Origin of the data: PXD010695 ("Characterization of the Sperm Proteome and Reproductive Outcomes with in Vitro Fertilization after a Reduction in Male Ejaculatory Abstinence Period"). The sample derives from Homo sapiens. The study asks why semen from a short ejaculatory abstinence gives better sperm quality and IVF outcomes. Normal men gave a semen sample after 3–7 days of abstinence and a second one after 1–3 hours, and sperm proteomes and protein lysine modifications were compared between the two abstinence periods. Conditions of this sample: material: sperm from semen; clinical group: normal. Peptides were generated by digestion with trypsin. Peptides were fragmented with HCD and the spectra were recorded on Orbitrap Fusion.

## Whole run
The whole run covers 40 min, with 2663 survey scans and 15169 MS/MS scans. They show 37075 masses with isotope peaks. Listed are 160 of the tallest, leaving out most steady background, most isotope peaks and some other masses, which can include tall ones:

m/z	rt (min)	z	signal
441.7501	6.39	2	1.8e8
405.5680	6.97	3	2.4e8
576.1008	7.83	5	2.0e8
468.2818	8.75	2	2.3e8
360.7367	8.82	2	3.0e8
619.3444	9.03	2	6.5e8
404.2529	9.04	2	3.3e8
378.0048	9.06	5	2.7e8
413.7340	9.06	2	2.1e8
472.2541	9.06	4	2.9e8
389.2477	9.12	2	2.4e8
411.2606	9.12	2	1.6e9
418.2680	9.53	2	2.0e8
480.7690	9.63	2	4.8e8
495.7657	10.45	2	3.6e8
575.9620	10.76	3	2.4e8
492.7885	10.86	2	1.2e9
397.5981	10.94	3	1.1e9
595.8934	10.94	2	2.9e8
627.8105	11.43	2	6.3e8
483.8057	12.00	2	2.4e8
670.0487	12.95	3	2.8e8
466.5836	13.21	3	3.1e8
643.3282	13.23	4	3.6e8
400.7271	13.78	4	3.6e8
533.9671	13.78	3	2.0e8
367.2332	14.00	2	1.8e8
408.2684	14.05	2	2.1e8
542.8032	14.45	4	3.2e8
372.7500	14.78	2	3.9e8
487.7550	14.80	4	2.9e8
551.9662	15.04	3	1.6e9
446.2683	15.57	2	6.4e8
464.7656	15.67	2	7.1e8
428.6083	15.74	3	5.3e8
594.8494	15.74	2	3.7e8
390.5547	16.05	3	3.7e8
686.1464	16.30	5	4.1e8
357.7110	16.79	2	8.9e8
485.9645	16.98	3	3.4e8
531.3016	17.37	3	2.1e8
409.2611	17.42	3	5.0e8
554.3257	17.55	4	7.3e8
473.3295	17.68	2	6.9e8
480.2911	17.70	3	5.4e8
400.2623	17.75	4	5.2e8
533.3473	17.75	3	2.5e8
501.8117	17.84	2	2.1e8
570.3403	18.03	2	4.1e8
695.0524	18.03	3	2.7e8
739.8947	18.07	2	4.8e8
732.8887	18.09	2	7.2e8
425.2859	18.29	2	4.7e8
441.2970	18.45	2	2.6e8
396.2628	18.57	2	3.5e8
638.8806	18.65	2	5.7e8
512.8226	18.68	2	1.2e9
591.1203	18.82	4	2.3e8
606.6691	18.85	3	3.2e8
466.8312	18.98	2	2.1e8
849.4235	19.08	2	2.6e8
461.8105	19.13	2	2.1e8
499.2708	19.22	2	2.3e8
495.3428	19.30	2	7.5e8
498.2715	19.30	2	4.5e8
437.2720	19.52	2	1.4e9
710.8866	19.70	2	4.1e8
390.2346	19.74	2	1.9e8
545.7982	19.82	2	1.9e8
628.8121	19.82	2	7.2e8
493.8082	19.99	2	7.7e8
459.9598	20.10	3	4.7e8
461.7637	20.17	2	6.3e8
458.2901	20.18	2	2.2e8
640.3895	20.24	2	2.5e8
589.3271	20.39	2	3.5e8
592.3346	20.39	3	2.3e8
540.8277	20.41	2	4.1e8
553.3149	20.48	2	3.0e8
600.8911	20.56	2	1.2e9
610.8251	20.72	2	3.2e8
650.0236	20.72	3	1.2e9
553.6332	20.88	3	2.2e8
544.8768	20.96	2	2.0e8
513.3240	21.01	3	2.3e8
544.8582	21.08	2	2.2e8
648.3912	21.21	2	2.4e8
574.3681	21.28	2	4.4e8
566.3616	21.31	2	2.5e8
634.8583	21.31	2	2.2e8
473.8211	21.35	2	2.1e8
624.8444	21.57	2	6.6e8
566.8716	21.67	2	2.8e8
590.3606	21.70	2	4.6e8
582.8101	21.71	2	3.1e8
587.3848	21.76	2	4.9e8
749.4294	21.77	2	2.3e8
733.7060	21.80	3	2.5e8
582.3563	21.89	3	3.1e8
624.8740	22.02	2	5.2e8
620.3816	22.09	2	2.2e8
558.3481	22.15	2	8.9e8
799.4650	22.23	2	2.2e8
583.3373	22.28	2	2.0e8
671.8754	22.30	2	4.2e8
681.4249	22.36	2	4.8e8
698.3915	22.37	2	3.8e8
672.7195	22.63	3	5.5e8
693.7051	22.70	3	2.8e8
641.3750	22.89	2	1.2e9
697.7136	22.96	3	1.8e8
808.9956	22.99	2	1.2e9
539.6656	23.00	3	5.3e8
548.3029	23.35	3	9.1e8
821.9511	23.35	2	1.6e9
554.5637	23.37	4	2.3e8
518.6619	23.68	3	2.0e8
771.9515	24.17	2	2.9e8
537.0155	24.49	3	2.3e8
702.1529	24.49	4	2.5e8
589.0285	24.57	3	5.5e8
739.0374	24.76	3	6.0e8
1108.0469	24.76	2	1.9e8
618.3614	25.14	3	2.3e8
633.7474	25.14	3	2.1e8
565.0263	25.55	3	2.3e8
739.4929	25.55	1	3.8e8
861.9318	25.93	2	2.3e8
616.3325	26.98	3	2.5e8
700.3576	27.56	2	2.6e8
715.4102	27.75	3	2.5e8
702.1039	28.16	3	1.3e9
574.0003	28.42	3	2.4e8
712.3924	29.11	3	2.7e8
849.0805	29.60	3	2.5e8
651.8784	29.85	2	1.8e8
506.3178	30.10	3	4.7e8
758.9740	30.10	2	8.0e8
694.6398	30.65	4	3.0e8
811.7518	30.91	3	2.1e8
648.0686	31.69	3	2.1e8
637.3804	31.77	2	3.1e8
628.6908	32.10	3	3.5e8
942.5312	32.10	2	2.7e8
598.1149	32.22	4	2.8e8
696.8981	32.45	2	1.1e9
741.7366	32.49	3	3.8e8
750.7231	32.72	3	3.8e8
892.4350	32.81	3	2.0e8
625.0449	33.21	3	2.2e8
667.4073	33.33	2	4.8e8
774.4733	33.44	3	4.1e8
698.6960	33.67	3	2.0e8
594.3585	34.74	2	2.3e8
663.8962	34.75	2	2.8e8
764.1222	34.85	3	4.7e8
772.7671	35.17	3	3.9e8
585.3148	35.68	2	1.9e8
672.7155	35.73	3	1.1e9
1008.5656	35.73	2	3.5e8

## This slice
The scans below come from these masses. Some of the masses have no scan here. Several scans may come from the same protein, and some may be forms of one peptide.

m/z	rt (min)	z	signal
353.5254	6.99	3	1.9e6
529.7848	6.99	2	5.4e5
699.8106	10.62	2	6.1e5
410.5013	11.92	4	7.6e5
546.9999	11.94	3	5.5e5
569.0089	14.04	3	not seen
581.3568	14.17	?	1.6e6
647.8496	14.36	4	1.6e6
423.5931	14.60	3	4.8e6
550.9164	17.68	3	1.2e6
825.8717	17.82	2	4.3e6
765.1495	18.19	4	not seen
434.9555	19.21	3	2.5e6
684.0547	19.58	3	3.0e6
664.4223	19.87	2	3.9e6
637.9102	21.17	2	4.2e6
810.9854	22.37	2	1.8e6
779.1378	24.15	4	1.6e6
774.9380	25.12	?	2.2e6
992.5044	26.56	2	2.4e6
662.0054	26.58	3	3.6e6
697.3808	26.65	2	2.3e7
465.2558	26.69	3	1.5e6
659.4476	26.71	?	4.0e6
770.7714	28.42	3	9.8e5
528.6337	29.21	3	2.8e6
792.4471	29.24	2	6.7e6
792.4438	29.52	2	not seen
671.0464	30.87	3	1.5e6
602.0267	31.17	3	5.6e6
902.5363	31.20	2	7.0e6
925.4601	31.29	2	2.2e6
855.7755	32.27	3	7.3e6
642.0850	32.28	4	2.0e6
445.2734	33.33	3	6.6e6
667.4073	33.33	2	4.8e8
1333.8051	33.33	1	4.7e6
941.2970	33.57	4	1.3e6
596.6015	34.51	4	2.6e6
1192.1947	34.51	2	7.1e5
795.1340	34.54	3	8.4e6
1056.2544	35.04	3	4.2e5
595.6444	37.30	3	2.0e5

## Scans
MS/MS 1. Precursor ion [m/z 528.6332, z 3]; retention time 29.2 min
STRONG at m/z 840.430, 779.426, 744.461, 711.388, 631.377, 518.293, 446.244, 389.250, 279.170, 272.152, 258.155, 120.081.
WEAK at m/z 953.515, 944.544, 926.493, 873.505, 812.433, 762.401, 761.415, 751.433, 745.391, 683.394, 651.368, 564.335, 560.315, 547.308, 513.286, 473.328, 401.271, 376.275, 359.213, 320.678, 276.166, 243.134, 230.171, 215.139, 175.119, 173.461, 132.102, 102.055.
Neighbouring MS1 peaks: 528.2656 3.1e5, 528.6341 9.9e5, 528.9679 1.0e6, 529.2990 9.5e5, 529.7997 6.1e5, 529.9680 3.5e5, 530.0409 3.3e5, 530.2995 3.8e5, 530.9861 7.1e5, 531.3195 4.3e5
Marked peaks: 102.055: imm E, 175.119: y1, 215.139: int(LT), 230.171: whole tag, 243.134: int(EI), 258.155: y2-H2O, 276.166: y2, 359.213: b1, 389.250: y3, 446.244: b2, 518.293: y4, 631.377: y5, 683.394: a5, 711.388: b5, 744.461: y6, 812.433: a6, 840.430: b6, 873.505: y7, 944.544: y8, 953.515: b7
Ranking: {"[+229.1629]-ESPPAEILELTR": 0.99}

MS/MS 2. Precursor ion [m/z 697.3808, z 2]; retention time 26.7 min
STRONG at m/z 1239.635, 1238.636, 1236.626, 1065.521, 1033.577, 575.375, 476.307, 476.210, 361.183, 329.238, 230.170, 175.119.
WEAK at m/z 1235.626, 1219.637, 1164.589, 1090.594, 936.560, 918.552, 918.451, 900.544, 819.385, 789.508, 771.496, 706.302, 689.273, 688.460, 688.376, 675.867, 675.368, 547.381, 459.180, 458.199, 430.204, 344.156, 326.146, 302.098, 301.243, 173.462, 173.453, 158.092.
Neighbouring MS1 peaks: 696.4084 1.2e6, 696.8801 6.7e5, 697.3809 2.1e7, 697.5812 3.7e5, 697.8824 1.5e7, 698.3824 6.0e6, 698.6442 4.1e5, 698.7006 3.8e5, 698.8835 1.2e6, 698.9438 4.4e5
Marked peaks: 158.092: y1-NH3, 175.119: y1, 230.170: whole tag, 301.243: a1, 302.098: int(EN[+0.9840]G), 329.238: b1, 344.156: y3-NH3, 361.183: y3, 458.199: y4-H2O, 459.180: y4-NH3, 476.210: y4, 476.307: b2, 547.381: a3, 575.375: b3, 688.376: parent-H2O²⁺, 688.460: b4, 689.273: y6-NH3, 706.302: y6, 771.496: b5-H2O, 789.508: b5, 819.385: y7, 900.544: b6-H2O, 918.451: y8, 918.552: b6, 1033.577: b7, 1065.521: y9, 1090.594: b8, 1219.637: b9
Ranking: {"[+229.1629]-VFVLTEN[+0.9840]GER": 0.99}

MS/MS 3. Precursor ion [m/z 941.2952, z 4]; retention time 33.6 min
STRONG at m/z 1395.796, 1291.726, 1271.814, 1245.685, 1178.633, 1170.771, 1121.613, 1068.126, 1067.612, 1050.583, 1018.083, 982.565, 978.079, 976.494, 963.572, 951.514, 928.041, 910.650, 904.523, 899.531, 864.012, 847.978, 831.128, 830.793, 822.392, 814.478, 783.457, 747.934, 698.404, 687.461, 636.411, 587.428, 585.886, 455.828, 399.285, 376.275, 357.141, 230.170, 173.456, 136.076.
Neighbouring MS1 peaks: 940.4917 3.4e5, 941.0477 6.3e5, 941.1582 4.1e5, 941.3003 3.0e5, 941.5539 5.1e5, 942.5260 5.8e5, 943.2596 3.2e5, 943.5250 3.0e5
Marked peaks: 136.076: imm Y, 230.170: whole tag, 357.141: int(PGSD), 376.275: y1, 399.285: b3²⁺, 455.828: b4²⁺, 585.886: b6²⁺, 587.428: b1, 636.411: b7²⁺, 698.404: y9²⁺, 747.934: y10²⁺, 783.457: y11²⁺, 814.478: b11²⁺, 830.793: y21³⁺, 831.128: y21³⁺ 13C, 847.978: y12²⁺, 864.012: b12²⁺, 899.531: b13²⁺, 904.523: y13²⁺, 910.650: b4, 928.041: b14²⁺, 982.565: y15²⁺, 1018.083: y16²⁺, 1067.612: y17²⁺, 1170.771: b6, 1245.685: y21²⁺, 1271.814: b7, 1395.796: y9
Ranking: {"[+229.1629]-K[+229.1629]PLLPYTPGSDVAGVIEAVGDNASAFK[+229.1629]K[+229.1629] as its M+1 isotope": 0.99}

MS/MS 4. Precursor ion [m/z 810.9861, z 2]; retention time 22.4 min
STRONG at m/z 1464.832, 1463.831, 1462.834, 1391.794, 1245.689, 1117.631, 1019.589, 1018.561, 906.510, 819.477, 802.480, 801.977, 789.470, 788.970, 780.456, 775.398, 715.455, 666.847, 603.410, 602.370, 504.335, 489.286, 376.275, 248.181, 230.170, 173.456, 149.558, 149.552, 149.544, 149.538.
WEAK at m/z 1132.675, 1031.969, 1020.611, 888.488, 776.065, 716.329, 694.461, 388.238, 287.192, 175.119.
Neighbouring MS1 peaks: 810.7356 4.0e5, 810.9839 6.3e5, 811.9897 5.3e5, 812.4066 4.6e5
Marked peaks: 230.170: whole tag, 287.192: b1, 376.275: y1, 388.238: b2, 489.286: b3, 504.335: y2, 602.370: b4, 715.455: b5, 801.977: parent-H2O²⁺, 802.480: b6, 819.477: y5, 906.510: y6, 1018.561: b8, 1019.589: y7, 1117.631: b9, 1132.675: y8, 1245.689: b10
Ranking: {"[+229.1629]-GTTLLSSEVQK[+229.1629]": 0.99}

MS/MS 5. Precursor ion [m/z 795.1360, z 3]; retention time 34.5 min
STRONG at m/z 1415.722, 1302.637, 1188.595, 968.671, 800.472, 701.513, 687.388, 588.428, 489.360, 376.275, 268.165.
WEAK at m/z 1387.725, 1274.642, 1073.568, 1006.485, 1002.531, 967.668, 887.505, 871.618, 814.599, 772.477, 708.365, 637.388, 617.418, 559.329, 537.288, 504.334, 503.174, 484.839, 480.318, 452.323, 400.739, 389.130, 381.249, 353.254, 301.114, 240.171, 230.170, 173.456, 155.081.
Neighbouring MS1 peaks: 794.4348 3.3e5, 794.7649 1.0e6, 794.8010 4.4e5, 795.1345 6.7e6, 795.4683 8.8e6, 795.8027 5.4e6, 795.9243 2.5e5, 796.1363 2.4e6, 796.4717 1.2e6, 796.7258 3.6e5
Marked peaks: 155.081: int(PG), 230.170: whole tag, 268.165: int(IPG), 301.114: int(ADN), 376.275: y1, 381.249: int(IPGL), 389.130: int(SDAD), 480.318: int(PGLLV), 484.839: y7²⁺, 489.360: y2, 559.329: b3, 588.428: y3, 687.388: b4, 701.513: y4, 772.477: a5, 800.472: b5, 814.599: y5, 871.618: y6, 887.505: b6, 968.671: y7, 1002.531: b7, 1073.568: b8, 1188.595: b9, 1274.642: a10, 1302.637: b10, 1387.725: a11, 1415.722: b11
Ranking: {"[+229.1629]-TLDQISDADNIPGLLVLK[+229.1629]": 0.99}

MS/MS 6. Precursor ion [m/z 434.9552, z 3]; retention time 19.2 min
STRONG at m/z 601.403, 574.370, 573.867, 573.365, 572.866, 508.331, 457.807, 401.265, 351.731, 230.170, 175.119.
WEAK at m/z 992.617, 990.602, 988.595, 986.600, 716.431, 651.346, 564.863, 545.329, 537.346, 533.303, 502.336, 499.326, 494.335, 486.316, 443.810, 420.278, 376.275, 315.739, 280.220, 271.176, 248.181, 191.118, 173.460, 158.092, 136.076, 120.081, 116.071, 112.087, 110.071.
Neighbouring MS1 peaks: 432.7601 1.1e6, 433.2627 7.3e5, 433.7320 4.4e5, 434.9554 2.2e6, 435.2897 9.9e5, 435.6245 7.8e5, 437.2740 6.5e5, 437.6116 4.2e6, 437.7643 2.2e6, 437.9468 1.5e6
Marked peaks: 112.087: imm R-NH3, 158.092: y1-NH3, 175.119: y1, 230.170: whole tag, 271.176: y2-NH3, 351.731: b2²⁺, 401.265: b3²⁺, 457.807: b4²⁺, 499.326: b5-H2O²⁺, 502.336: y4, 508.331: b5²⁺, 601.403: y5, 716.431: y6
Ranking: {"[+229.1629]-K[+229.1629]DVITLR": 0.99}

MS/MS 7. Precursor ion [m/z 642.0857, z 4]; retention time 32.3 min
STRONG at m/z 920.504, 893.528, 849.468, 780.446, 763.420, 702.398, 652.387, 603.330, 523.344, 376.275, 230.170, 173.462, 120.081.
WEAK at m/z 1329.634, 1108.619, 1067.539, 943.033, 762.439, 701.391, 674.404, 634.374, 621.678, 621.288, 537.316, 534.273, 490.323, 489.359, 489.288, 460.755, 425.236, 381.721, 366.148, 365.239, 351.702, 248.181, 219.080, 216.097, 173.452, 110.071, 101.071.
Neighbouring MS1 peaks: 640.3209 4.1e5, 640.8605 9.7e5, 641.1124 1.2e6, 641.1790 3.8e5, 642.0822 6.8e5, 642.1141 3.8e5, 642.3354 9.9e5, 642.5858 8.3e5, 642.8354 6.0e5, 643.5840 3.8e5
Marked peaks: 101.071: imm Q, 120.081: imm F, 216.097: int(QS), 219.080: int(AM[+15.9949]), 230.170: whole tag, 366.148: int(FAM[+15.9949]), 376.275: y1, 381.721: y4-H2O²⁺, 489.288: b3, 523.344: y2, 603.330: b4, 634.374: y3-H2O, 652.387: y3, 674.404: a5, 702.398: b5, 762.439: y4-H2O, 763.420: y4-NH3, 780.446: y4, 849.468: b6, 893.528: y5, 920.504: b7, 1067.539: b8, 1108.619: y7, 1329.634: b10
Ranking: {"[+229.1629]-ATSNVFAM[+15.9949]FDQSQIQEFK[+229.1629]": 0.99}

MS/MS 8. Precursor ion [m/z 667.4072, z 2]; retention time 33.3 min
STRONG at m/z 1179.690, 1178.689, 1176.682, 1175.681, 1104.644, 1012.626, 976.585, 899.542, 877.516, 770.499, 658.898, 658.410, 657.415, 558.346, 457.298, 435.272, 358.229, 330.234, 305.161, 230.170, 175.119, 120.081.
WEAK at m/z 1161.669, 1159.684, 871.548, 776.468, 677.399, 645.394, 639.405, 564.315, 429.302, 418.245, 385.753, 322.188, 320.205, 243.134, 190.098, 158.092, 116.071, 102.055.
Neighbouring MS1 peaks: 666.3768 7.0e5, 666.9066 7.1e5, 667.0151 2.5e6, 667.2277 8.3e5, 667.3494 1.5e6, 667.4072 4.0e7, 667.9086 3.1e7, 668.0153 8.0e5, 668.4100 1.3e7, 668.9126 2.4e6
Marked peaks: 102.055: imm E, 120.081: imm F, 158.092: y1-NH3, 175.119: y1, 230.170: whole tag, 243.134: int(LE), 305.161: y2-NH3, 322.188: y2, 330.234: a1, 358.229: b1, 418.245: y3-NH3, 429.302: a2, 435.272: y3, 457.298: b2, 558.346: b3, 564.315: y4, 639.405: b4-H2O, 657.415: b4, 658.898: parent-NH3²⁺, 677.399: y5, 770.499: b5, 776.468: y6, 871.548: a6, 877.516: y7, 899.542: b6, 976.585: y8, 1012.626: b7, 1159.684: b8
Ranking: {"[+229.1629]-QVTVLELFR": 0.99}

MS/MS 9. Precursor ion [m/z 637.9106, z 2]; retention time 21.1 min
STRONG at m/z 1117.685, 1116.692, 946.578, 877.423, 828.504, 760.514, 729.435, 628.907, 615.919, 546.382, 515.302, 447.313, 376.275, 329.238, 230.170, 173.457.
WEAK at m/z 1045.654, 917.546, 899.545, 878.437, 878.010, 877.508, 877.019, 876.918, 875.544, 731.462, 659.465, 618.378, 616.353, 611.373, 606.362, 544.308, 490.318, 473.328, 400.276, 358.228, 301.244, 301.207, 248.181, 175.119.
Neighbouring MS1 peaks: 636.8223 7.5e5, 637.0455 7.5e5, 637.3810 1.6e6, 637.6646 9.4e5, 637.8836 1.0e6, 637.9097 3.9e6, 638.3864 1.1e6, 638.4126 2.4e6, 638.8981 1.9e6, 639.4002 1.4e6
Marked peaks: 230.170: whole tag, 301.244: a1, 329.238: b1, 376.275: y1, 400.276: b2, 447.313: y2, 515.302: b3, 546.382: y3, 616.353: b4, 628.907: parent-H2O²⁺, 659.465: y4, 729.435: b5, 760.514: y5, 828.504: b6, 875.544: y6, 899.545: b7, 946.578: y7
Ranking: {"[+229.1629]-VADTIVAK[+229.1629]": 0.99}

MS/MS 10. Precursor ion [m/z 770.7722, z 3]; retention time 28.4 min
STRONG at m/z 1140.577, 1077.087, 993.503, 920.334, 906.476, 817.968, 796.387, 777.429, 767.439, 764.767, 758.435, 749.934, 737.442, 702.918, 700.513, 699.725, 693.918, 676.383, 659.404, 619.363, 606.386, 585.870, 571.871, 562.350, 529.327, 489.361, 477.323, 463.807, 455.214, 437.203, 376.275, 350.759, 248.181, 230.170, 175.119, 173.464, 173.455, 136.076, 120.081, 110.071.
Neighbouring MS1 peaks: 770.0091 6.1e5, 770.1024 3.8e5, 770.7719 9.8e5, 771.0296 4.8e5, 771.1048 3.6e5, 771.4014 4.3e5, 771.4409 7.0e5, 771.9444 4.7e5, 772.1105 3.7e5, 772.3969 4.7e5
Marked peaks: 120.081: imm F, 230.170: whole tag, 350.759: b2²⁺, 376.275: y1, 463.807: b4²⁺, 529.327: b5²⁺, 585.870: b6²⁺, 619.363: y4, 659.404: b7²⁺, 676.383: y5, 693.918: b8-H2O²⁺, 700.513: b2, 702.918: b8²⁺, 758.435: b9-H2O²⁺, 764.767: parent-H2O³⁺, 767.439: b9²⁺, 777.429: y6, 817.968: b10²⁺, 906.476: y7, 993.503: y8, 1140.577: y9
Ranking: {"[+229.1629]-K[+229.1629]IPEMLFSETGGGEK[+229.1629]": 0.99}

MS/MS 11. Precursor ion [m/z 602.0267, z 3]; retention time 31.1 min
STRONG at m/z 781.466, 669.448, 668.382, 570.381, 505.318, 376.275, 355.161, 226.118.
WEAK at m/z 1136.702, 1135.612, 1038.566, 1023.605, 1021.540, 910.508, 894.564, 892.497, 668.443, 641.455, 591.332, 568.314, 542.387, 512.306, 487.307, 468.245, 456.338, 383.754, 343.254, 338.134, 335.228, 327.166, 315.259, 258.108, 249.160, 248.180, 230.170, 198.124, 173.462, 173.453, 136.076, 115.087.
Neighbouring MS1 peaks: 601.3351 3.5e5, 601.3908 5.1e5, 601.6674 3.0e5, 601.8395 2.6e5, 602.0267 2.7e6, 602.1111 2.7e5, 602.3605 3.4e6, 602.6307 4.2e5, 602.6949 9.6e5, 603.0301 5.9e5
Marked peaks: 136.076: imm Y, 198.124: int(PQ-CO), 226.118: int(PQ), 230.170: whole tag, 258.108: int(QE), 315.259: a1, 343.254: b1, 355.161: int(PQE), 376.275: y1, 456.338: b2, 468.245: int(PQEL), 487.307: y2-H2O, 505.318: y2, 542.387: a3, 568.314: y7²⁺, 570.381: b3, 641.455: a4, 668.382: y3, 669.448: b4, 781.466: y4, 892.497: y5-H2O, 894.564: b6, 910.508: y5, 1021.540: y6-NH3, 1023.605: b7, 1038.566: y6, 1135.612: y7
Ranking: {"[+229.1629]-ILNVPQELYEK[+229.1629]": 0.99}

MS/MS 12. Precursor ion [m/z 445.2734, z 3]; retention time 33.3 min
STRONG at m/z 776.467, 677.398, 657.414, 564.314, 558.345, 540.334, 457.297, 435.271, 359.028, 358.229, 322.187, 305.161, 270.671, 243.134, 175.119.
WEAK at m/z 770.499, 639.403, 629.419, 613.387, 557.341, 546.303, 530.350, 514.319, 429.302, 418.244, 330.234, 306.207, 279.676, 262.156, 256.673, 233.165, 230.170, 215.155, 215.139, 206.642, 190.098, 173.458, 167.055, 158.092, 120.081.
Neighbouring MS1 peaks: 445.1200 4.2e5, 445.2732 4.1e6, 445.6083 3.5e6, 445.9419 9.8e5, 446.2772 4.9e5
The same neutral mass as scan 8, in a different charge state and at about the same time. Recurring here: that scan's b4, b5, y1, y2, y3, y4, y5 and y6.
Marked peaks: 120.081: imm F, 158.092: y1-NH3, 175.119: y1, 215.139: int(LE-CO), 230.170: whole tag, 243.134: int(LE), 305.161: y2-NH3, 322.187: y2, 330.234: a1, 358.229: b1, 418.244: y3-NH3, 429.302: a2, 435.271: y3, 457.297: b2, 530.350: a3, 540.334: b3-H2O, 546.303: y4-H2O, 558.345: b3, 564.314: y4, 629.419: a4, 639.403: b4-H2O, 657.414: b4, 677.398: y5, 770.499: b5, 776.467: y6
Ranking: {"[+229.1629]-QVTVLELFR": 0.99}

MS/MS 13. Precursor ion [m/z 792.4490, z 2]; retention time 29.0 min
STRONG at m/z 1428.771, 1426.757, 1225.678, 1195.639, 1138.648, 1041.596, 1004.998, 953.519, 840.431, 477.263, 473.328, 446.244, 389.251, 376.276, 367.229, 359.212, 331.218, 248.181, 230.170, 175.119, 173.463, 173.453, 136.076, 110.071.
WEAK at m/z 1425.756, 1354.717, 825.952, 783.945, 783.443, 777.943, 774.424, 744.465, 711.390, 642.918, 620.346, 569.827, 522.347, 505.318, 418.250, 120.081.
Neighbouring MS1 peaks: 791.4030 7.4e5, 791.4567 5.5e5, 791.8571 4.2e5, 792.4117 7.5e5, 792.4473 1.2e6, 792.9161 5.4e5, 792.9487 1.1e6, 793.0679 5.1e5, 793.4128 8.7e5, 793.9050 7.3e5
The same neutral mass as scan 1, at another charge and at about the same time. Shared peaks include that scan's b1, b2, b5, b6, b7, y1, y3 and y6.
Marked peaks: 175.119: y1, 230.170: whole tag, 331.218: a1, 359.212: b1, 389.251: y3, 418.250: a2, 446.244: b2, 569.827: y10²⁺, 711.390: b5, 744.465: y6, 783.443: parent-H2O²⁺, 783.945: parent-H2O²⁺ 13C, 840.431: b6, 953.519: b7, 1041.596: y9, 1138.648: y10, 1195.639: b9, 1225.678: y11
Ranking: {"[+229.1629]-ESPPAEILELTR": 0.99}

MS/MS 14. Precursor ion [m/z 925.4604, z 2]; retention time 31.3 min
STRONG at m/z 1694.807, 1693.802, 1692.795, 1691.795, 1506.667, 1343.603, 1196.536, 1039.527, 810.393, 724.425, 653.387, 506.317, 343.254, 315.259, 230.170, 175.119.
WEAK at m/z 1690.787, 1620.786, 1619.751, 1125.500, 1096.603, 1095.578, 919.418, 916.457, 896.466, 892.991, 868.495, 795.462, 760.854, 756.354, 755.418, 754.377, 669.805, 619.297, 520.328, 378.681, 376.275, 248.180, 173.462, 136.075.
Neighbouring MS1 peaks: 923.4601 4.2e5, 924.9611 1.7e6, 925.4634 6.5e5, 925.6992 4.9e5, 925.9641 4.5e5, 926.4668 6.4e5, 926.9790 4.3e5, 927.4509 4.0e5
Marked peaks: 136.075: imm Y, 175.119: y1, 230.170: whole tag, 315.259: a1, 343.254: b1, 506.317: b2, 653.387: b3, 724.425: b4, 795.462: b5, 810.393: y6, 1039.527: b7, 1125.500: y9, 1196.536: y10, 1343.603: y11, 1506.667: y12
Ranking: {"[+229.1629]-IYFAAEDTNFC[+57.0215]IR as its M+1 isotope": 0.99}

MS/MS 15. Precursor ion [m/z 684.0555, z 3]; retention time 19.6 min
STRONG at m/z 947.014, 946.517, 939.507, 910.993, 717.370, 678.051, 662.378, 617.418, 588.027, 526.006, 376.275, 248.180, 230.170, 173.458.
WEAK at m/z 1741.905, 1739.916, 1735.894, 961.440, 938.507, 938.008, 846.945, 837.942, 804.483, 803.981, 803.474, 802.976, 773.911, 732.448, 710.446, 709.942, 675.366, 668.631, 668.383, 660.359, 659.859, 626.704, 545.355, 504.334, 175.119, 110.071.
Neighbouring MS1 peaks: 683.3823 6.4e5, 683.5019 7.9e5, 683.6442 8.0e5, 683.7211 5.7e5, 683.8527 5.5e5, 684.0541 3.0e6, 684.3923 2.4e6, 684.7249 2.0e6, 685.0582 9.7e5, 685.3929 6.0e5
Marked peaks: 230.170: whole tag, 376.275: y1, 504.334: y2, 545.355: y5²⁺, 588.027: y9³⁺, 617.418: y3, 659.859: b7²⁺, 660.359: b7²⁺ 13C, 678.051: parent-H2O³⁺, 717.370: b8²⁺, 732.448: y4, 773.911: b9²⁺, 837.942: b10²⁺
Ranking: {"[+42.0106]-MDADK[+229.1629]EK[+229.1629]DLQK[+229.1629]": 0.99}

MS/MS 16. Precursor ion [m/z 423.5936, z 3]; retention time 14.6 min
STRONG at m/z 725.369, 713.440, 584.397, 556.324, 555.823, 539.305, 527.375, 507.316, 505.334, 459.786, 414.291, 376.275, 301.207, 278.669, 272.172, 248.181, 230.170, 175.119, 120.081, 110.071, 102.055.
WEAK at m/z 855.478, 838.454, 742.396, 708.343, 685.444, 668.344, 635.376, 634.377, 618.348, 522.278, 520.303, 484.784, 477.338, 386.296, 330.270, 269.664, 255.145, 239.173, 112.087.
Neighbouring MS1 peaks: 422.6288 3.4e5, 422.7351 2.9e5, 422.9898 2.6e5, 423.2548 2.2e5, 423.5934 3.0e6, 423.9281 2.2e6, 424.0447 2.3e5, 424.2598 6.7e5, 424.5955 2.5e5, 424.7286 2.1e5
Marked peaks: 102.055: imm E, 112.087: imm R-NH3, 175.119: y1, 230.170: whole tag, 255.145: y2-NH3, 272.172: y2, 278.669: y4²⁺, 301.207: b1, 386.296: a2, 414.291: b2, 484.784: y8²⁺, 527.375: b3, 539.305: y4-NH3, 584.397: b4, 668.344: y5-NH3, 685.444: a5, 713.440: b5, 725.369: y6-NH3, 742.396: y6, 838.454: y7-NH3, 855.478: y7
Ranking: {"[+229.1629]-AILGEQRPR": 0.99}

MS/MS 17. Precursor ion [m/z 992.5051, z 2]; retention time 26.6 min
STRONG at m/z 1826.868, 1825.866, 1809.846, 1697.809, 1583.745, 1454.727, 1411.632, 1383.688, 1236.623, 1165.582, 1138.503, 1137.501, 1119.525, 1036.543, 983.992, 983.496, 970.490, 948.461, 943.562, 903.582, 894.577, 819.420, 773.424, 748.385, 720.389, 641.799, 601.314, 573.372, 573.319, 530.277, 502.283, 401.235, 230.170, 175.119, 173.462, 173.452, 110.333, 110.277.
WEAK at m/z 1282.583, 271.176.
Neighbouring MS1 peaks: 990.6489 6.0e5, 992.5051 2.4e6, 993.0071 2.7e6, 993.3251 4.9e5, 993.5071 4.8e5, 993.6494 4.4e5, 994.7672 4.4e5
Marked peaks: 175.119: y1, 230.170: whole tag, 271.176: y2-NH3, 401.235: b2, 502.283: a3, 530.277: b3, 573.319: a4, 573.372: y5, 601.314: b4, 720.389: a5, 748.385: b5, 819.420: b6, 948.461: b7, 983.496: parent-H2O²⁺, 983.992: parent-NH3²⁺, 1036.543: y9, 1119.525: b9, 1165.582: y10, 1236.623: y11, 1282.583: b10, 1383.688: y12, 1411.632: b11, 1454.727: y13, 1697.809: y15
Ranking: {"[+229.1629]-GNEAFAEGNYETAILR": 0.99}

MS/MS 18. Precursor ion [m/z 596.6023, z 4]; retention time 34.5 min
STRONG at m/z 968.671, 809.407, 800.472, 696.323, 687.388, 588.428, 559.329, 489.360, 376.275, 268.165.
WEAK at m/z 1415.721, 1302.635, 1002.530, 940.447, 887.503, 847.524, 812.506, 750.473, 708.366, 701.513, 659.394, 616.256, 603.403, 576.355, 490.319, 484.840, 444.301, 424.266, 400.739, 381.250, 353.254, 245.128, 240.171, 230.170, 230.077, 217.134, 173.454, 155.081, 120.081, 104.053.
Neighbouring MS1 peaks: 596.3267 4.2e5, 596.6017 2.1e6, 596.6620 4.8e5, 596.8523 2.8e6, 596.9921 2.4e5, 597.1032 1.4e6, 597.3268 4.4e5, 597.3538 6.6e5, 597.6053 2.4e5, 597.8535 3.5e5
The same neutral mass as scan 5, in a different charge state and at about the same time. Shared peaks include that scan's b10, b11, y1, y2, y3, y4, y7 and y7²⁺.
Marked peaks: 155.081: int(PG), 230.077: int(DN), 230.170: whole tag, 268.165: int(IPG), 376.275: y1, 381.250: int(IPGL), 444.301: b2, 484.840: y7²⁺, 489.360: y2, 559.329: b3, 588.428: y3, 659.394: a4, 687.388: b4, 701.513: y4, 800.472: b5, 887.503: b6, 968.671: y7, 1002.530: b7, 1302.635: b10, 1415.721: b11
Ranking: {"[+229.1629]-TLDQISDADNIPGLLVLK[+229.1629]": 0.99}

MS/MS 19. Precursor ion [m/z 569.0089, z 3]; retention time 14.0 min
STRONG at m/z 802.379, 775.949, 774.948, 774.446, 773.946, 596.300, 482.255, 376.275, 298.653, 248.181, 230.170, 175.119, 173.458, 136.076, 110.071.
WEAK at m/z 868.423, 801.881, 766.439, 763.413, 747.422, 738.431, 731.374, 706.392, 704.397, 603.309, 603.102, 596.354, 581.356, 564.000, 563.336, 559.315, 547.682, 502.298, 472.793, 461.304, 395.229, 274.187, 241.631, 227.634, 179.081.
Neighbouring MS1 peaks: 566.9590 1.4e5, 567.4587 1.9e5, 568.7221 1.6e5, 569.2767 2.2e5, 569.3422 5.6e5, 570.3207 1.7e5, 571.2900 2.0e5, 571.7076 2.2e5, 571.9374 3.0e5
Marked peaks: 230.170: whole tag, 376.275: y1, 563.336: parent-NH3³⁺, 747.422: y4
Ranking: {"[+229.1629]-EEIK[+229.1629]ENQK[+229.1629]": 0.40}

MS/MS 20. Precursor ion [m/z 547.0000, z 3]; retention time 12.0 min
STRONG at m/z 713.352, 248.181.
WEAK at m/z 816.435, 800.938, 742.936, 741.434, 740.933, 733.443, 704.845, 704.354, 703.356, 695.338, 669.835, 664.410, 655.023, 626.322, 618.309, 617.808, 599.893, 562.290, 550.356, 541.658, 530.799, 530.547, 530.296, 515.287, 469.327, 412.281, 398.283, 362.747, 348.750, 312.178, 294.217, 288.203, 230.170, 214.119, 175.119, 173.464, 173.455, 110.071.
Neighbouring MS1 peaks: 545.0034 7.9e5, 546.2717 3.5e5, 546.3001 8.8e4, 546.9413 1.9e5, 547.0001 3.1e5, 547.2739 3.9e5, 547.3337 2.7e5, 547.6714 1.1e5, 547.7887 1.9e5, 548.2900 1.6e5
Marked peaks: 110.071: imm H, 175.119: y1, 230.170: whole tag, 294.217: b1²⁺, 312.178: y2, 362.747: b2²⁺, 412.281: b3²⁺, 550.356: b5²⁺, 599.893: b6²⁺, 664.410: b7²⁺, 703.356: y5, 816.435: y6
Ranking: {"[+229.1629]-K[+229.1629]HVLYVEHR": 0.99}

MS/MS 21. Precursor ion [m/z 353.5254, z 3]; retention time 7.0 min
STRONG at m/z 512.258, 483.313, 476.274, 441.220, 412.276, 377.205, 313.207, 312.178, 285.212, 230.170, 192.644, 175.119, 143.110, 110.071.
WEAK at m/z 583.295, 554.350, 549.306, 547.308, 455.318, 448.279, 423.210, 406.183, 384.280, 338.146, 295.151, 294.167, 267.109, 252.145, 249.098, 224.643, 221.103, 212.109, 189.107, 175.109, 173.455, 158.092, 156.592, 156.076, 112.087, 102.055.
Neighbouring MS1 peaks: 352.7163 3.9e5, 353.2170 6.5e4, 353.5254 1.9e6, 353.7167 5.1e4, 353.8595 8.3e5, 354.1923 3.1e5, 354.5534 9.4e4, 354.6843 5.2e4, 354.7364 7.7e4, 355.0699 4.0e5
Marked peaks: 102.055: imm E, 110.071: imm H, 112.087: imm R-NH3, 156.592: y2²⁺, 158.092: y1-NH3, 175.119: y1, 212.109: y3-H2O²⁺, 230.170: whole tag, 249.098: int(EH-H2O), 267.109: int(EH), 294.167: y2-H2O, 295.151: y2-NH3, 312.178: y2, 338.146: int(AEH), 377.205: b1, 412.276: b2-CH4SO, 423.210: y3-H2O, 441.220: y3, 448.279: a2, 476.274: b2, 483.313: b3-CH4SO, 512.258: y4, 547.308: b3, 554.350: b4-CH4SO, 583.295: y5
Ranking: {"[+229.1629]-M[+15.9949]VAAEHR": 0.99}

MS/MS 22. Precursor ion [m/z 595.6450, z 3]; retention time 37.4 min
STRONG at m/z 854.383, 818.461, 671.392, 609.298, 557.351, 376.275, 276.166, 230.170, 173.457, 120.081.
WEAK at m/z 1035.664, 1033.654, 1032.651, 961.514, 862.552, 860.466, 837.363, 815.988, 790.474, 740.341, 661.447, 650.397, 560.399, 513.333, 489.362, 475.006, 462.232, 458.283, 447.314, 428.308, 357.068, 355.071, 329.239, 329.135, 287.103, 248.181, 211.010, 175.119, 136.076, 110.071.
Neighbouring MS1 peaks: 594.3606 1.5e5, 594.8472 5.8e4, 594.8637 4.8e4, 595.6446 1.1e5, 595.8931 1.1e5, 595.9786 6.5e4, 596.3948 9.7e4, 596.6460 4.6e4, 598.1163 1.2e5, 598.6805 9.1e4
Marked peaks: 120.081: imm F, 175.119: y1, 230.170: whole tag, 276.166: y2, 458.283: b2, 462.232: y4, 557.351: b3, 609.298: y5, 671.392: b4, 740.341: y6, 818.461: b5, 837.363: y7-NH3, 854.383: y7
Ranking: {"[+229.1629]-DLVNFINMFADTR": 0.99}

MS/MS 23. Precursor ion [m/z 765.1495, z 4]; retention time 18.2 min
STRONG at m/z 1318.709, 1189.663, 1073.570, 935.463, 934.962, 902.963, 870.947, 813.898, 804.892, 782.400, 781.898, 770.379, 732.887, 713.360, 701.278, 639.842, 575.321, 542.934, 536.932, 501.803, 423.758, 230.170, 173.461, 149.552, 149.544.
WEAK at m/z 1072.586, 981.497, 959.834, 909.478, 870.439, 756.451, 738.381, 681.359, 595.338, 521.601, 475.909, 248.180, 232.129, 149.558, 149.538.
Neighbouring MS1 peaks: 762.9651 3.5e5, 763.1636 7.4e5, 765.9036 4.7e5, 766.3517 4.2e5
Marked peaks: 230.170: whole tag, 232.129: y2, 423.758: b4²⁺, 501.803: b6²⁺, 575.321: b7²⁺, 595.338: y9²⁺, 639.842: b8²⁺, 713.360: b9²⁺, 756.451: int(PAK[+229.1629]ET), 770.379: b10²⁺, 804.892: b11-H2O²⁺, 813.898: b11²⁺, 870.439: b12²⁺, 870.947: b12²⁺ 13C, 934.962: b13²⁺, 935.463: b13²⁺ 13C, 1189.663: y9, 1318.709: y10
Ranking: {"[+229.1629]-SGK[+229.1629]DGVM[+15.9949]EM[+15.9949]NSIEPAK[+229.1629]ETTTNV": 0.90}

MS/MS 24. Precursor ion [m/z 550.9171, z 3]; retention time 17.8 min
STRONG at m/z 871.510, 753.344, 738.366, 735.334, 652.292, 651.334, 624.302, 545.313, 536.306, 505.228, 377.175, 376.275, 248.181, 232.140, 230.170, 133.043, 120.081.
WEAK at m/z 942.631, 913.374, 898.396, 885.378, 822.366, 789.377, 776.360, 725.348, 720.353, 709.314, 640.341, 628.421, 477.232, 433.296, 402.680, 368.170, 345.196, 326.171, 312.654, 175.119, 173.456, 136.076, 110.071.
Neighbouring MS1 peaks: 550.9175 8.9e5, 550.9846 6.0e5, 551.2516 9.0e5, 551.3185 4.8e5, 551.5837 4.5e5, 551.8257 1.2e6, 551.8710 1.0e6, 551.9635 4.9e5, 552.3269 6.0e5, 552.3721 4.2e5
Marked peaks: 120.081: imm F, 133.043: imm C(cam), 230.170: whole tag, 326.171: y3²⁺, 345.196: b1, 376.275: y1, 477.232: a2, 505.228: b2, 536.306: y2, 624.302: a3, 651.334: y3, 652.292: b3, 720.353: y4-H2O, 725.348: a4, 735.334: b4-H2O, 738.366: y4, 753.344: b4, 885.378: a5, 898.396: y5, 913.374: b5
Ranking: {"[+229.1629]-DC[+57.0215]FTC[+57.0215]SN[+0.9840]C[+57.0215]K[+229.1629]": 0.99}

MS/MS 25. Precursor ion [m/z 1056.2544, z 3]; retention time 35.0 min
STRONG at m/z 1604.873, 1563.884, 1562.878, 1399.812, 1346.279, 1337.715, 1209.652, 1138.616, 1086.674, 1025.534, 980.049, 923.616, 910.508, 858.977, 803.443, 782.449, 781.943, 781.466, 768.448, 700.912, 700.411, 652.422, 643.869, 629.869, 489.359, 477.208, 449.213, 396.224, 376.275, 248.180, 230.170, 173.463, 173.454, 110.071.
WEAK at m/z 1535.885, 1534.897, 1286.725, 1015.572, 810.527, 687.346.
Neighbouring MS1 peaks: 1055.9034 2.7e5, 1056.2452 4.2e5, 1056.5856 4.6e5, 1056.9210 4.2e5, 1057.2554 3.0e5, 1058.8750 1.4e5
Marked peaks: 110.071: imm H, 230.170: whole tag, 376.275: y1, 396.224: int(PGLQ), 489.359: y2, 643.869: b10²⁺, 652.422: y3, 700.411: b11²⁺, 700.912: b11²⁺ 13C, 781.466: y4, 781.943: b12²⁺, 782.449: b12²⁺ 13C, 858.977: b14²⁺, 910.508: y5, 1025.534: y6, 1138.616: y7, 1209.652: y8, 1286.725: b10, 1337.715: y9, 1399.812: b11, 1562.878: b12, 1563.884: b12 13C, 1604.873: y12
Ranking: {"[+229.1629]-Q[-17.0265]VEHPLLSGLLYPGLQALDEEYLK[+229.1629]": 0.65}

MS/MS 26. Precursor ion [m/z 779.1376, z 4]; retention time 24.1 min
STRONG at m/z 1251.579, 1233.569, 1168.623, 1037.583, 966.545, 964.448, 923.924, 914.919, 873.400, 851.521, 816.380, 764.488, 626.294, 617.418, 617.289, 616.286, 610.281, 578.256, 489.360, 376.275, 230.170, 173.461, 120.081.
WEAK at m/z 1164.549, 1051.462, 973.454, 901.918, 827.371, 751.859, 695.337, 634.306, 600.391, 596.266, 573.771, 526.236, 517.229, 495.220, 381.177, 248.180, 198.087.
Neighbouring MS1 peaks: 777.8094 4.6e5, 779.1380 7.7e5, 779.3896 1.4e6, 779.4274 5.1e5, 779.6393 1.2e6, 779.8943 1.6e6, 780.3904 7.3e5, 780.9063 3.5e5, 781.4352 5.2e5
Marked peaks: 120.081: imm F, 230.170: whole tag, 376.275: y1, 381.177: int(PPGE), 489.360: y2, 495.220: int(PPGEN), 517.229: b7-H2O²⁺, 526.236: b7²⁺, 573.771: b8-H2O²⁺, 596.266: int(PPGENT), 600.391: y3-NH3, 616.286: b15³⁺, 617.289: b9-H2O²⁺, 617.418: y3, 626.294: b9²⁺, 751.859: b12²⁺, 764.488: y4, 816.380: b13²⁺, 827.371: b5, 851.521: y5, 873.400: b14²⁺, 914.919: b15-H2O²⁺, 923.924: b15²⁺, 966.545: y6, 973.454: b16²⁺, 1037.583: y7, 1051.462: b7, 1164.549: b8, 1168.623: y8, 1233.569: b9-H2O, 1251.579: b9
Ranking: {"[+229.1629]-HDEESHSLSPPGENTVMADSFQIK[+229.1629]": 0.99}

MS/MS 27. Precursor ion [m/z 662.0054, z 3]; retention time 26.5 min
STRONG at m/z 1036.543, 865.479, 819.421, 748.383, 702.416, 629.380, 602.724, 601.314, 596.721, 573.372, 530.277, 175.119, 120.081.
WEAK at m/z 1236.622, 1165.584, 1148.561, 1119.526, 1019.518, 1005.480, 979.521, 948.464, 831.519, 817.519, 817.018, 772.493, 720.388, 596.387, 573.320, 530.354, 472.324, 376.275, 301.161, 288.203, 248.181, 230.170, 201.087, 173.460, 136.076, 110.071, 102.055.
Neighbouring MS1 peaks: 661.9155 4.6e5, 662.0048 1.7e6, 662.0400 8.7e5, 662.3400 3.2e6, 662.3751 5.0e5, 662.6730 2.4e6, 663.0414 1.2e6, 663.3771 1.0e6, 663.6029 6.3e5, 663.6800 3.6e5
Same neutral mass as scan 17, in a different charge state and at about the same time. Shared peaks include that scan's b6, b7, b9, y1, y5, y9, y10 and y11.
Marked peaks: 102.055: imm E, 120.081: imm F, 136.076: imm Y, 175.119: y1, 201.087: int(EA), 230.170: whole tag, 288.203: y2, 472.324: y4, 530.277: b3, 573.320: a4, 573.372: y5, 601.314: b4, 702.416: y6, 720.388: a5, 748.383: b5, 819.421: b6, 865.479: y7, 948.464: b7, 979.521: y8, 1005.480: b8, 1019.518: y9-NH3, 1036.543: y9, 1119.526: b9, 1148.561: y10-NH3, 1165.584: y10, 1236.622: y11
Ranking: {"[+229.1629]-GNEAFAEGNYETAILR": 0.99}

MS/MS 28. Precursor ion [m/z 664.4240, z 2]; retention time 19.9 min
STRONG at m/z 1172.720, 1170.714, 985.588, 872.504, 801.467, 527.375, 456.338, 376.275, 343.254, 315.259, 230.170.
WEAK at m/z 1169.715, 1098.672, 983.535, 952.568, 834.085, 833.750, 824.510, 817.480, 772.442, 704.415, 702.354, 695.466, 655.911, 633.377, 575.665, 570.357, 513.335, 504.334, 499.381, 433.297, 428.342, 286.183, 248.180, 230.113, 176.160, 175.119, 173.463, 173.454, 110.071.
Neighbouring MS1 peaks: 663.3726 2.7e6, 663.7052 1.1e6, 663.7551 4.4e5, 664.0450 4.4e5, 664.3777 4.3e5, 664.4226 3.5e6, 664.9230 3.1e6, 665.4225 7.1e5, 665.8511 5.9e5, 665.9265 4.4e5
Marked peaks: 230.170: whole tag, 315.259: a1, 343.254: b1, 376.275: y1, 428.342: a2, 456.338: b2, 499.381: a3, 504.334: y2, 527.375: b3, 633.377: y3, 655.911: parent-NH3²⁺, 695.466: b5, 704.415: y4, 801.467: y5, 824.510: b6, 872.504: y6, 952.568: b7, 985.588: y7
Ranking: {"[+229.1629]-IIAPAEQK[+229.1629]": 0.99}

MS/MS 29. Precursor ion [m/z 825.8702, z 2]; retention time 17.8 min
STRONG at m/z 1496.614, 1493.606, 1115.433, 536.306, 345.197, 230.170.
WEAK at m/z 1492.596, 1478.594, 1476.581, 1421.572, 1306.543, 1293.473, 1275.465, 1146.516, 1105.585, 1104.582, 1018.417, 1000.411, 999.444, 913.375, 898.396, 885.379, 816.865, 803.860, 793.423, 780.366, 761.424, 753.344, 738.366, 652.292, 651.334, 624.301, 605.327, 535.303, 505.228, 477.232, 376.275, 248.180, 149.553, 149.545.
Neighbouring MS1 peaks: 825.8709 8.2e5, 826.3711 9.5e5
Same neutral mass as scan 24, in a different charge state and at about the same time. Shared peaks include scan 24's b3, b4, b5, y1, y2, y3, y4 and y5.
Marked peaks: 230.170: whole tag, 345.197: b1, 376.275: y1, 477.232: a2, 505.228: b2, 536.306: y2, 624.301: a3, 651.334: y3, 652.292: b3, 738.366: y4, 753.344: b4, 816.865: parent-H2O²⁺, 885.379: a5, 898.396: y5, 913.375: b5, 999.444: y6, 1000.411: b6, 1115.433: b7, 1146.516: y7, 1275.465: b8, 1306.543: y8
Ranking: {"[+229.1629]-DC[+57.0215]FTC[+57.0215]SN[+0.9840]C[+57.0215]K[+229.1629]": 0.99}

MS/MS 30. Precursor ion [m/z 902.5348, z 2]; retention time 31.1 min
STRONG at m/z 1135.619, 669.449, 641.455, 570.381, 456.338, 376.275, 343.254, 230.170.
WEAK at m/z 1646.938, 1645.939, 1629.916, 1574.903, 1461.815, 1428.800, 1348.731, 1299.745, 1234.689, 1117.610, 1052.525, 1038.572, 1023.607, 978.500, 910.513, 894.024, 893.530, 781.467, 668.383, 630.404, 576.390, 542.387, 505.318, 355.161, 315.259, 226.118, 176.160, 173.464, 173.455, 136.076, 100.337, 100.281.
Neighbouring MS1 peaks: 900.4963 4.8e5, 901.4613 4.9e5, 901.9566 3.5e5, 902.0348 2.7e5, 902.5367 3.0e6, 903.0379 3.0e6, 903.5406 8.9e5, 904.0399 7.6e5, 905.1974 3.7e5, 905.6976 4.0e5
Same neutral mass as scan 11, at another charge and at about the same time. Shared peaks include that scan's b7, y1, y2, y3, y4, y5, y6 and y7.
Marked peaks: 136.076: imm Y, 226.118: int(PQ), 230.170: whole tag, 315.259: a1, 343.254: b1, 355.161: int(PQE), 376.275: y1, 456.338: b2, 505.318: y2, 542.387: a3, 570.381: b3, 641.455: a4, 668.383: y3, 669.449: b4, 781.467: y4, 893.530: parent-H2O²⁺, 894.024: parent-NH3²⁺, 910.513: y5, 1023.607: b7, 1038.572: y6, 1117.610: y7-H2O, 1135.619: y7, 1234.689: y8, 1299.745: b9, 1348.731: y9, 1428.800: b10, 1461.815: y10
Ranking: {"[+229.1629]-ILNVPQELYEK[+229.1629]": 0.99}

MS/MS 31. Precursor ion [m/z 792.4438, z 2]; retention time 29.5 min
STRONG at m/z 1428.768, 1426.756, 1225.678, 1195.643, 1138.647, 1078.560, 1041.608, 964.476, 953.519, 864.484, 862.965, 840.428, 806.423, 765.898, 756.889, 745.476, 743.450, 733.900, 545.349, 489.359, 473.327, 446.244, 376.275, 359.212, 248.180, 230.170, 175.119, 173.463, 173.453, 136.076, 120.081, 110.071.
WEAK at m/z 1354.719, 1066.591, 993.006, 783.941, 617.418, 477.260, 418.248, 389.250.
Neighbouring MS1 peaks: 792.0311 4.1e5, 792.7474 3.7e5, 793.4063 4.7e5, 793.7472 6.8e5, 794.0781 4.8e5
Same neutral mass as scan 1, in a different charge state and at about the same time. The peaks in common include that scan's b1, b2, b6, b7, y1 and y3.
Marked peaks: 175.119: y1, 230.170: whole tag, 359.212: b1, 389.250: y3, 418.248: a2, 446.244: b2, 783.941: parent-NH3²⁺, 840.428: b6, 953.519: b7, 1041.608: y9, 1066.591: b8, 1138.647: y10, 1195.643: b9, 1225.678: y11
Ranking: {"[+229.1629]-ESPPAEILELTR": 0.99}

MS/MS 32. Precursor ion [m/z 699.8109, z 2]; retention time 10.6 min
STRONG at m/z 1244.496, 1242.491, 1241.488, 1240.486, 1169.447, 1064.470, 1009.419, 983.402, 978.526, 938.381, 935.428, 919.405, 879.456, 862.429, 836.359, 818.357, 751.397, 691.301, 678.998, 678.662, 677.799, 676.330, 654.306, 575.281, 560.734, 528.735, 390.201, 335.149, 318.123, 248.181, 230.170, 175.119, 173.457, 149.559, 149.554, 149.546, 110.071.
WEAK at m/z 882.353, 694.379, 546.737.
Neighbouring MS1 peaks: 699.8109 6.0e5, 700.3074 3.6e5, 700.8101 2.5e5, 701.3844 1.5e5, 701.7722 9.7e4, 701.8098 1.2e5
Marked peaks: 175.119: y1, 230.170: whole tag, 318.123: y2-NH3, 335.149: y2, 390.201: b1, 575.281: b3, 676.330: b4, 691.301: parent-NH3²⁺, 818.357: b5-H2O, 836.359: b5, 935.428: b6, 938.381: y7, 1009.419: y8, 1064.470: b7
Ranking: {"[+229.1629]-C[+57.0215]ANTC[+57.0215]VEC[+57.0215]R": 0.99}

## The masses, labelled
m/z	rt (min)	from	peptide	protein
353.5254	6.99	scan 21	[+229.1629]-M[+15.9949]VAAEHR	NPIPB6
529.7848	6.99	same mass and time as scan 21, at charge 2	[+229.1629]-M[+15.9949]VAAEHR	NPIPB6
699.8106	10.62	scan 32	[+229.1629]-C[+57.0215]ANTC[+57.0215]VEC[+57.0215]R	FHL1
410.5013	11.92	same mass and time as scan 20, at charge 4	[+229.1629]-K[+229.1629]HVLYVEHR	TCF25
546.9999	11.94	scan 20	[+229.1629]-K[+229.1629]HVLYVEHR	TCF25
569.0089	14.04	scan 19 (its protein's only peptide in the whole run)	[+229.1629]-EEIK[+229.1629]ENQK[+229.1629] (only a guess)	UGGT2, if the peptide is right (rests on one peptide)
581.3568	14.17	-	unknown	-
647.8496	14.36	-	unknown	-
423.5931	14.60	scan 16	[+229.1629]-AILGEQRPR	TCF25
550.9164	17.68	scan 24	[+229.1629]-DC[+57.0215]FTC[+57.0215]SN[+0.9840]C[+57.0215]K[+229.1629]	FHL1
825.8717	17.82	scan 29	[+229.1629]-DC[+57.0215]FTC[+57.0215]SN[+0.9840]C[+57.0215]K[+229.1629]	FHL1
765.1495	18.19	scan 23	[+229.1629]-SGK[+229.1629]DGVM[+15.9949]EM[+15.9949]NSIEPAK[+229.1629]ETTTNV	SLC2A3
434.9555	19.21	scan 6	[+229.1629]-K[+229.1629]DVITLR	NPIPB6 (or a close relative)
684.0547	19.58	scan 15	[+42.0106]-MDADK[+229.1629]EK[+229.1629]DLQK[+229.1629]	TTC12
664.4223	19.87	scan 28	[+229.1629]-IIAPAEQK[+229.1629]	DYNC2H1
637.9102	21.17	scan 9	[+229.1629]-VADTIVAK[+229.1629]	DYNC2H1
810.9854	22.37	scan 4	[+229.1629]-GTTLLSSEVQK[+229.1629]	DYNC2H1
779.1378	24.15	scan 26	[+229.1629]-HDEESHSLSPPGENTVMADSFQIK[+229.1629]	CLMN
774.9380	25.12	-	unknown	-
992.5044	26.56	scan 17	[+229.1629]-GNEAFAEGNYETAILR	TTC12
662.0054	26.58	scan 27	[+229.1629]-GNEAFAEGNYETAILR	TTC12
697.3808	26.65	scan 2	[+229.1629]-VFVLTEN[+0.9840]GER	CLMN
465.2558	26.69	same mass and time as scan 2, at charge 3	[+229.1629]-VFVLTEN[+0.9840]GER	CLMN
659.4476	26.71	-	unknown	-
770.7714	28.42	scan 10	[+229.1629]-K[+229.1629]IPEMLFSETGGGEK[+229.1629]	DYNC2H1
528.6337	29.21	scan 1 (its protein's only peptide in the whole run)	[+229.1629]-ESPPAEILELTR	GARIN6 (rests on one peptide)
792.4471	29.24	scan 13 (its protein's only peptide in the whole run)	[+229.1629]-ESPPAEILELTR	GARIN6 (rests on one peptide)
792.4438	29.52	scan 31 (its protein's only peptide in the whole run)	[+229.1629]-ESPPAEILELTR	GARIN6 (rests on one peptide)
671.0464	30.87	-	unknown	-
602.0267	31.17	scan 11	[+229.1629]-ILNVPQELYEK[+229.1629]	ACACA
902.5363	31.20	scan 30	[+229.1629]-ILNVPQELYEK[+229.1629]	ACACA
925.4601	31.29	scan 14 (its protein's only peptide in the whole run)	[+229.1629]-IYFAAEDTNFC[+57.0215]IR as its M+1 isotope	PLSCR2 (rests on one peptide)
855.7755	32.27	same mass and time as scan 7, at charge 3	[+229.1629]-ATSNVFAM[+15.9949]FDQSQIQEFK[+229.1629]	MYL12A (or a close relative)
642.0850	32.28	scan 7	[+229.1629]-ATSNVFAM[+15.9949]FDQSQIQEFK[+229.1629]	MYL12A (or a close relative)
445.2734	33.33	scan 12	[+229.1629]-QVTVLELFR	SLC2A3 (or a close relative)
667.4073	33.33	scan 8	[+229.1629]-QVTVLELFR	SLC2A3 (or a close relative)
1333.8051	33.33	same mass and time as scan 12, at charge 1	[+229.1629]-QVTVLELFR	SLC2A3 (or a close relative)
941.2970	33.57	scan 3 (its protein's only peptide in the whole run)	[+229.1629]-K[+229.1629]PLLPYTPGSDVAGVIEAVGDNASAFK[+229.1629]K[+229.1629] as its M+1 isotope	CRYZ (rests on one peptide)
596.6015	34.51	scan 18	[+229.1629]-TLDQISDADNIPGLLVLK[+229.1629]	SKIC3
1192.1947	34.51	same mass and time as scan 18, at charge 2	[+229.1629]-TLDQISDADNIPGLLVLK[+229.1629]	SKIC3
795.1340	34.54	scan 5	[+229.1629]-TLDQISDADNIPGLLVLK[+229.1629]	SKIC3
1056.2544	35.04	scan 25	[+229.1629]-Q[-17.0265]VEHPLLSGLLYPGLQALDEEYLK[+229.1629] (uncertain)	YARS1, if the peptide is right
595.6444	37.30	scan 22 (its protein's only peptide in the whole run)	[+229.1629]-DLVNFINMFADTR	HECW1 (rests on one peptide)

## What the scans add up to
- Scans 2 and 26: 2 peptides of Calmin (CLMN, Q96JQ2). These scans cover residues 325-334 and 518-541 of its 1002 residues.
- Scans 4, 9, 10 and 28: 4 peptides of Cytoplasmic dynein 2 heavy chain 1 (DYNC2H1, Q8NCM8). These scans cover residues 391-398, 1236-1243, 2818-2832 and 4103-4113 of its 4307 residues.
- Scans 6 and 21: 2 peptides of Nuclear pore complex-interacting protein family member B6 (NPIPB6, E9PJ23). These scans cover residues 158-164 and 235-241 of its 425 residues. 1 of the peptides could also come from a close relative.
- Scans 8, 12 and 23: 2 peptides of Solute carrier family 2, facilitated glucose transporter member 3 (SLC2A3, P11169). These scans cover residues 254-262 and 475-496 of its 496 residues. 1 of the peptides could also come from a close relative.
- Scans 15, 17 and 27: 2 peptides of Tetratricopeptide repeat protein 12 (TTC12, Q9H892). These scans cover residues 1-11 and 113-128 of its 705 residues.
- Scans 16 and 20: 2 peptides of Ribosome quality control complex subunit TCF25 (TCF25, Q9BQ70). These scans cover residues 175-183 and 199-207 of its 676 residues.
- Scans 24, 29 and 32: 2 peptides of Four and a half LIM domains protein 1 (FHL1, Q13642). These scans cover residues 36-44 and 125-133 of its 323 residues.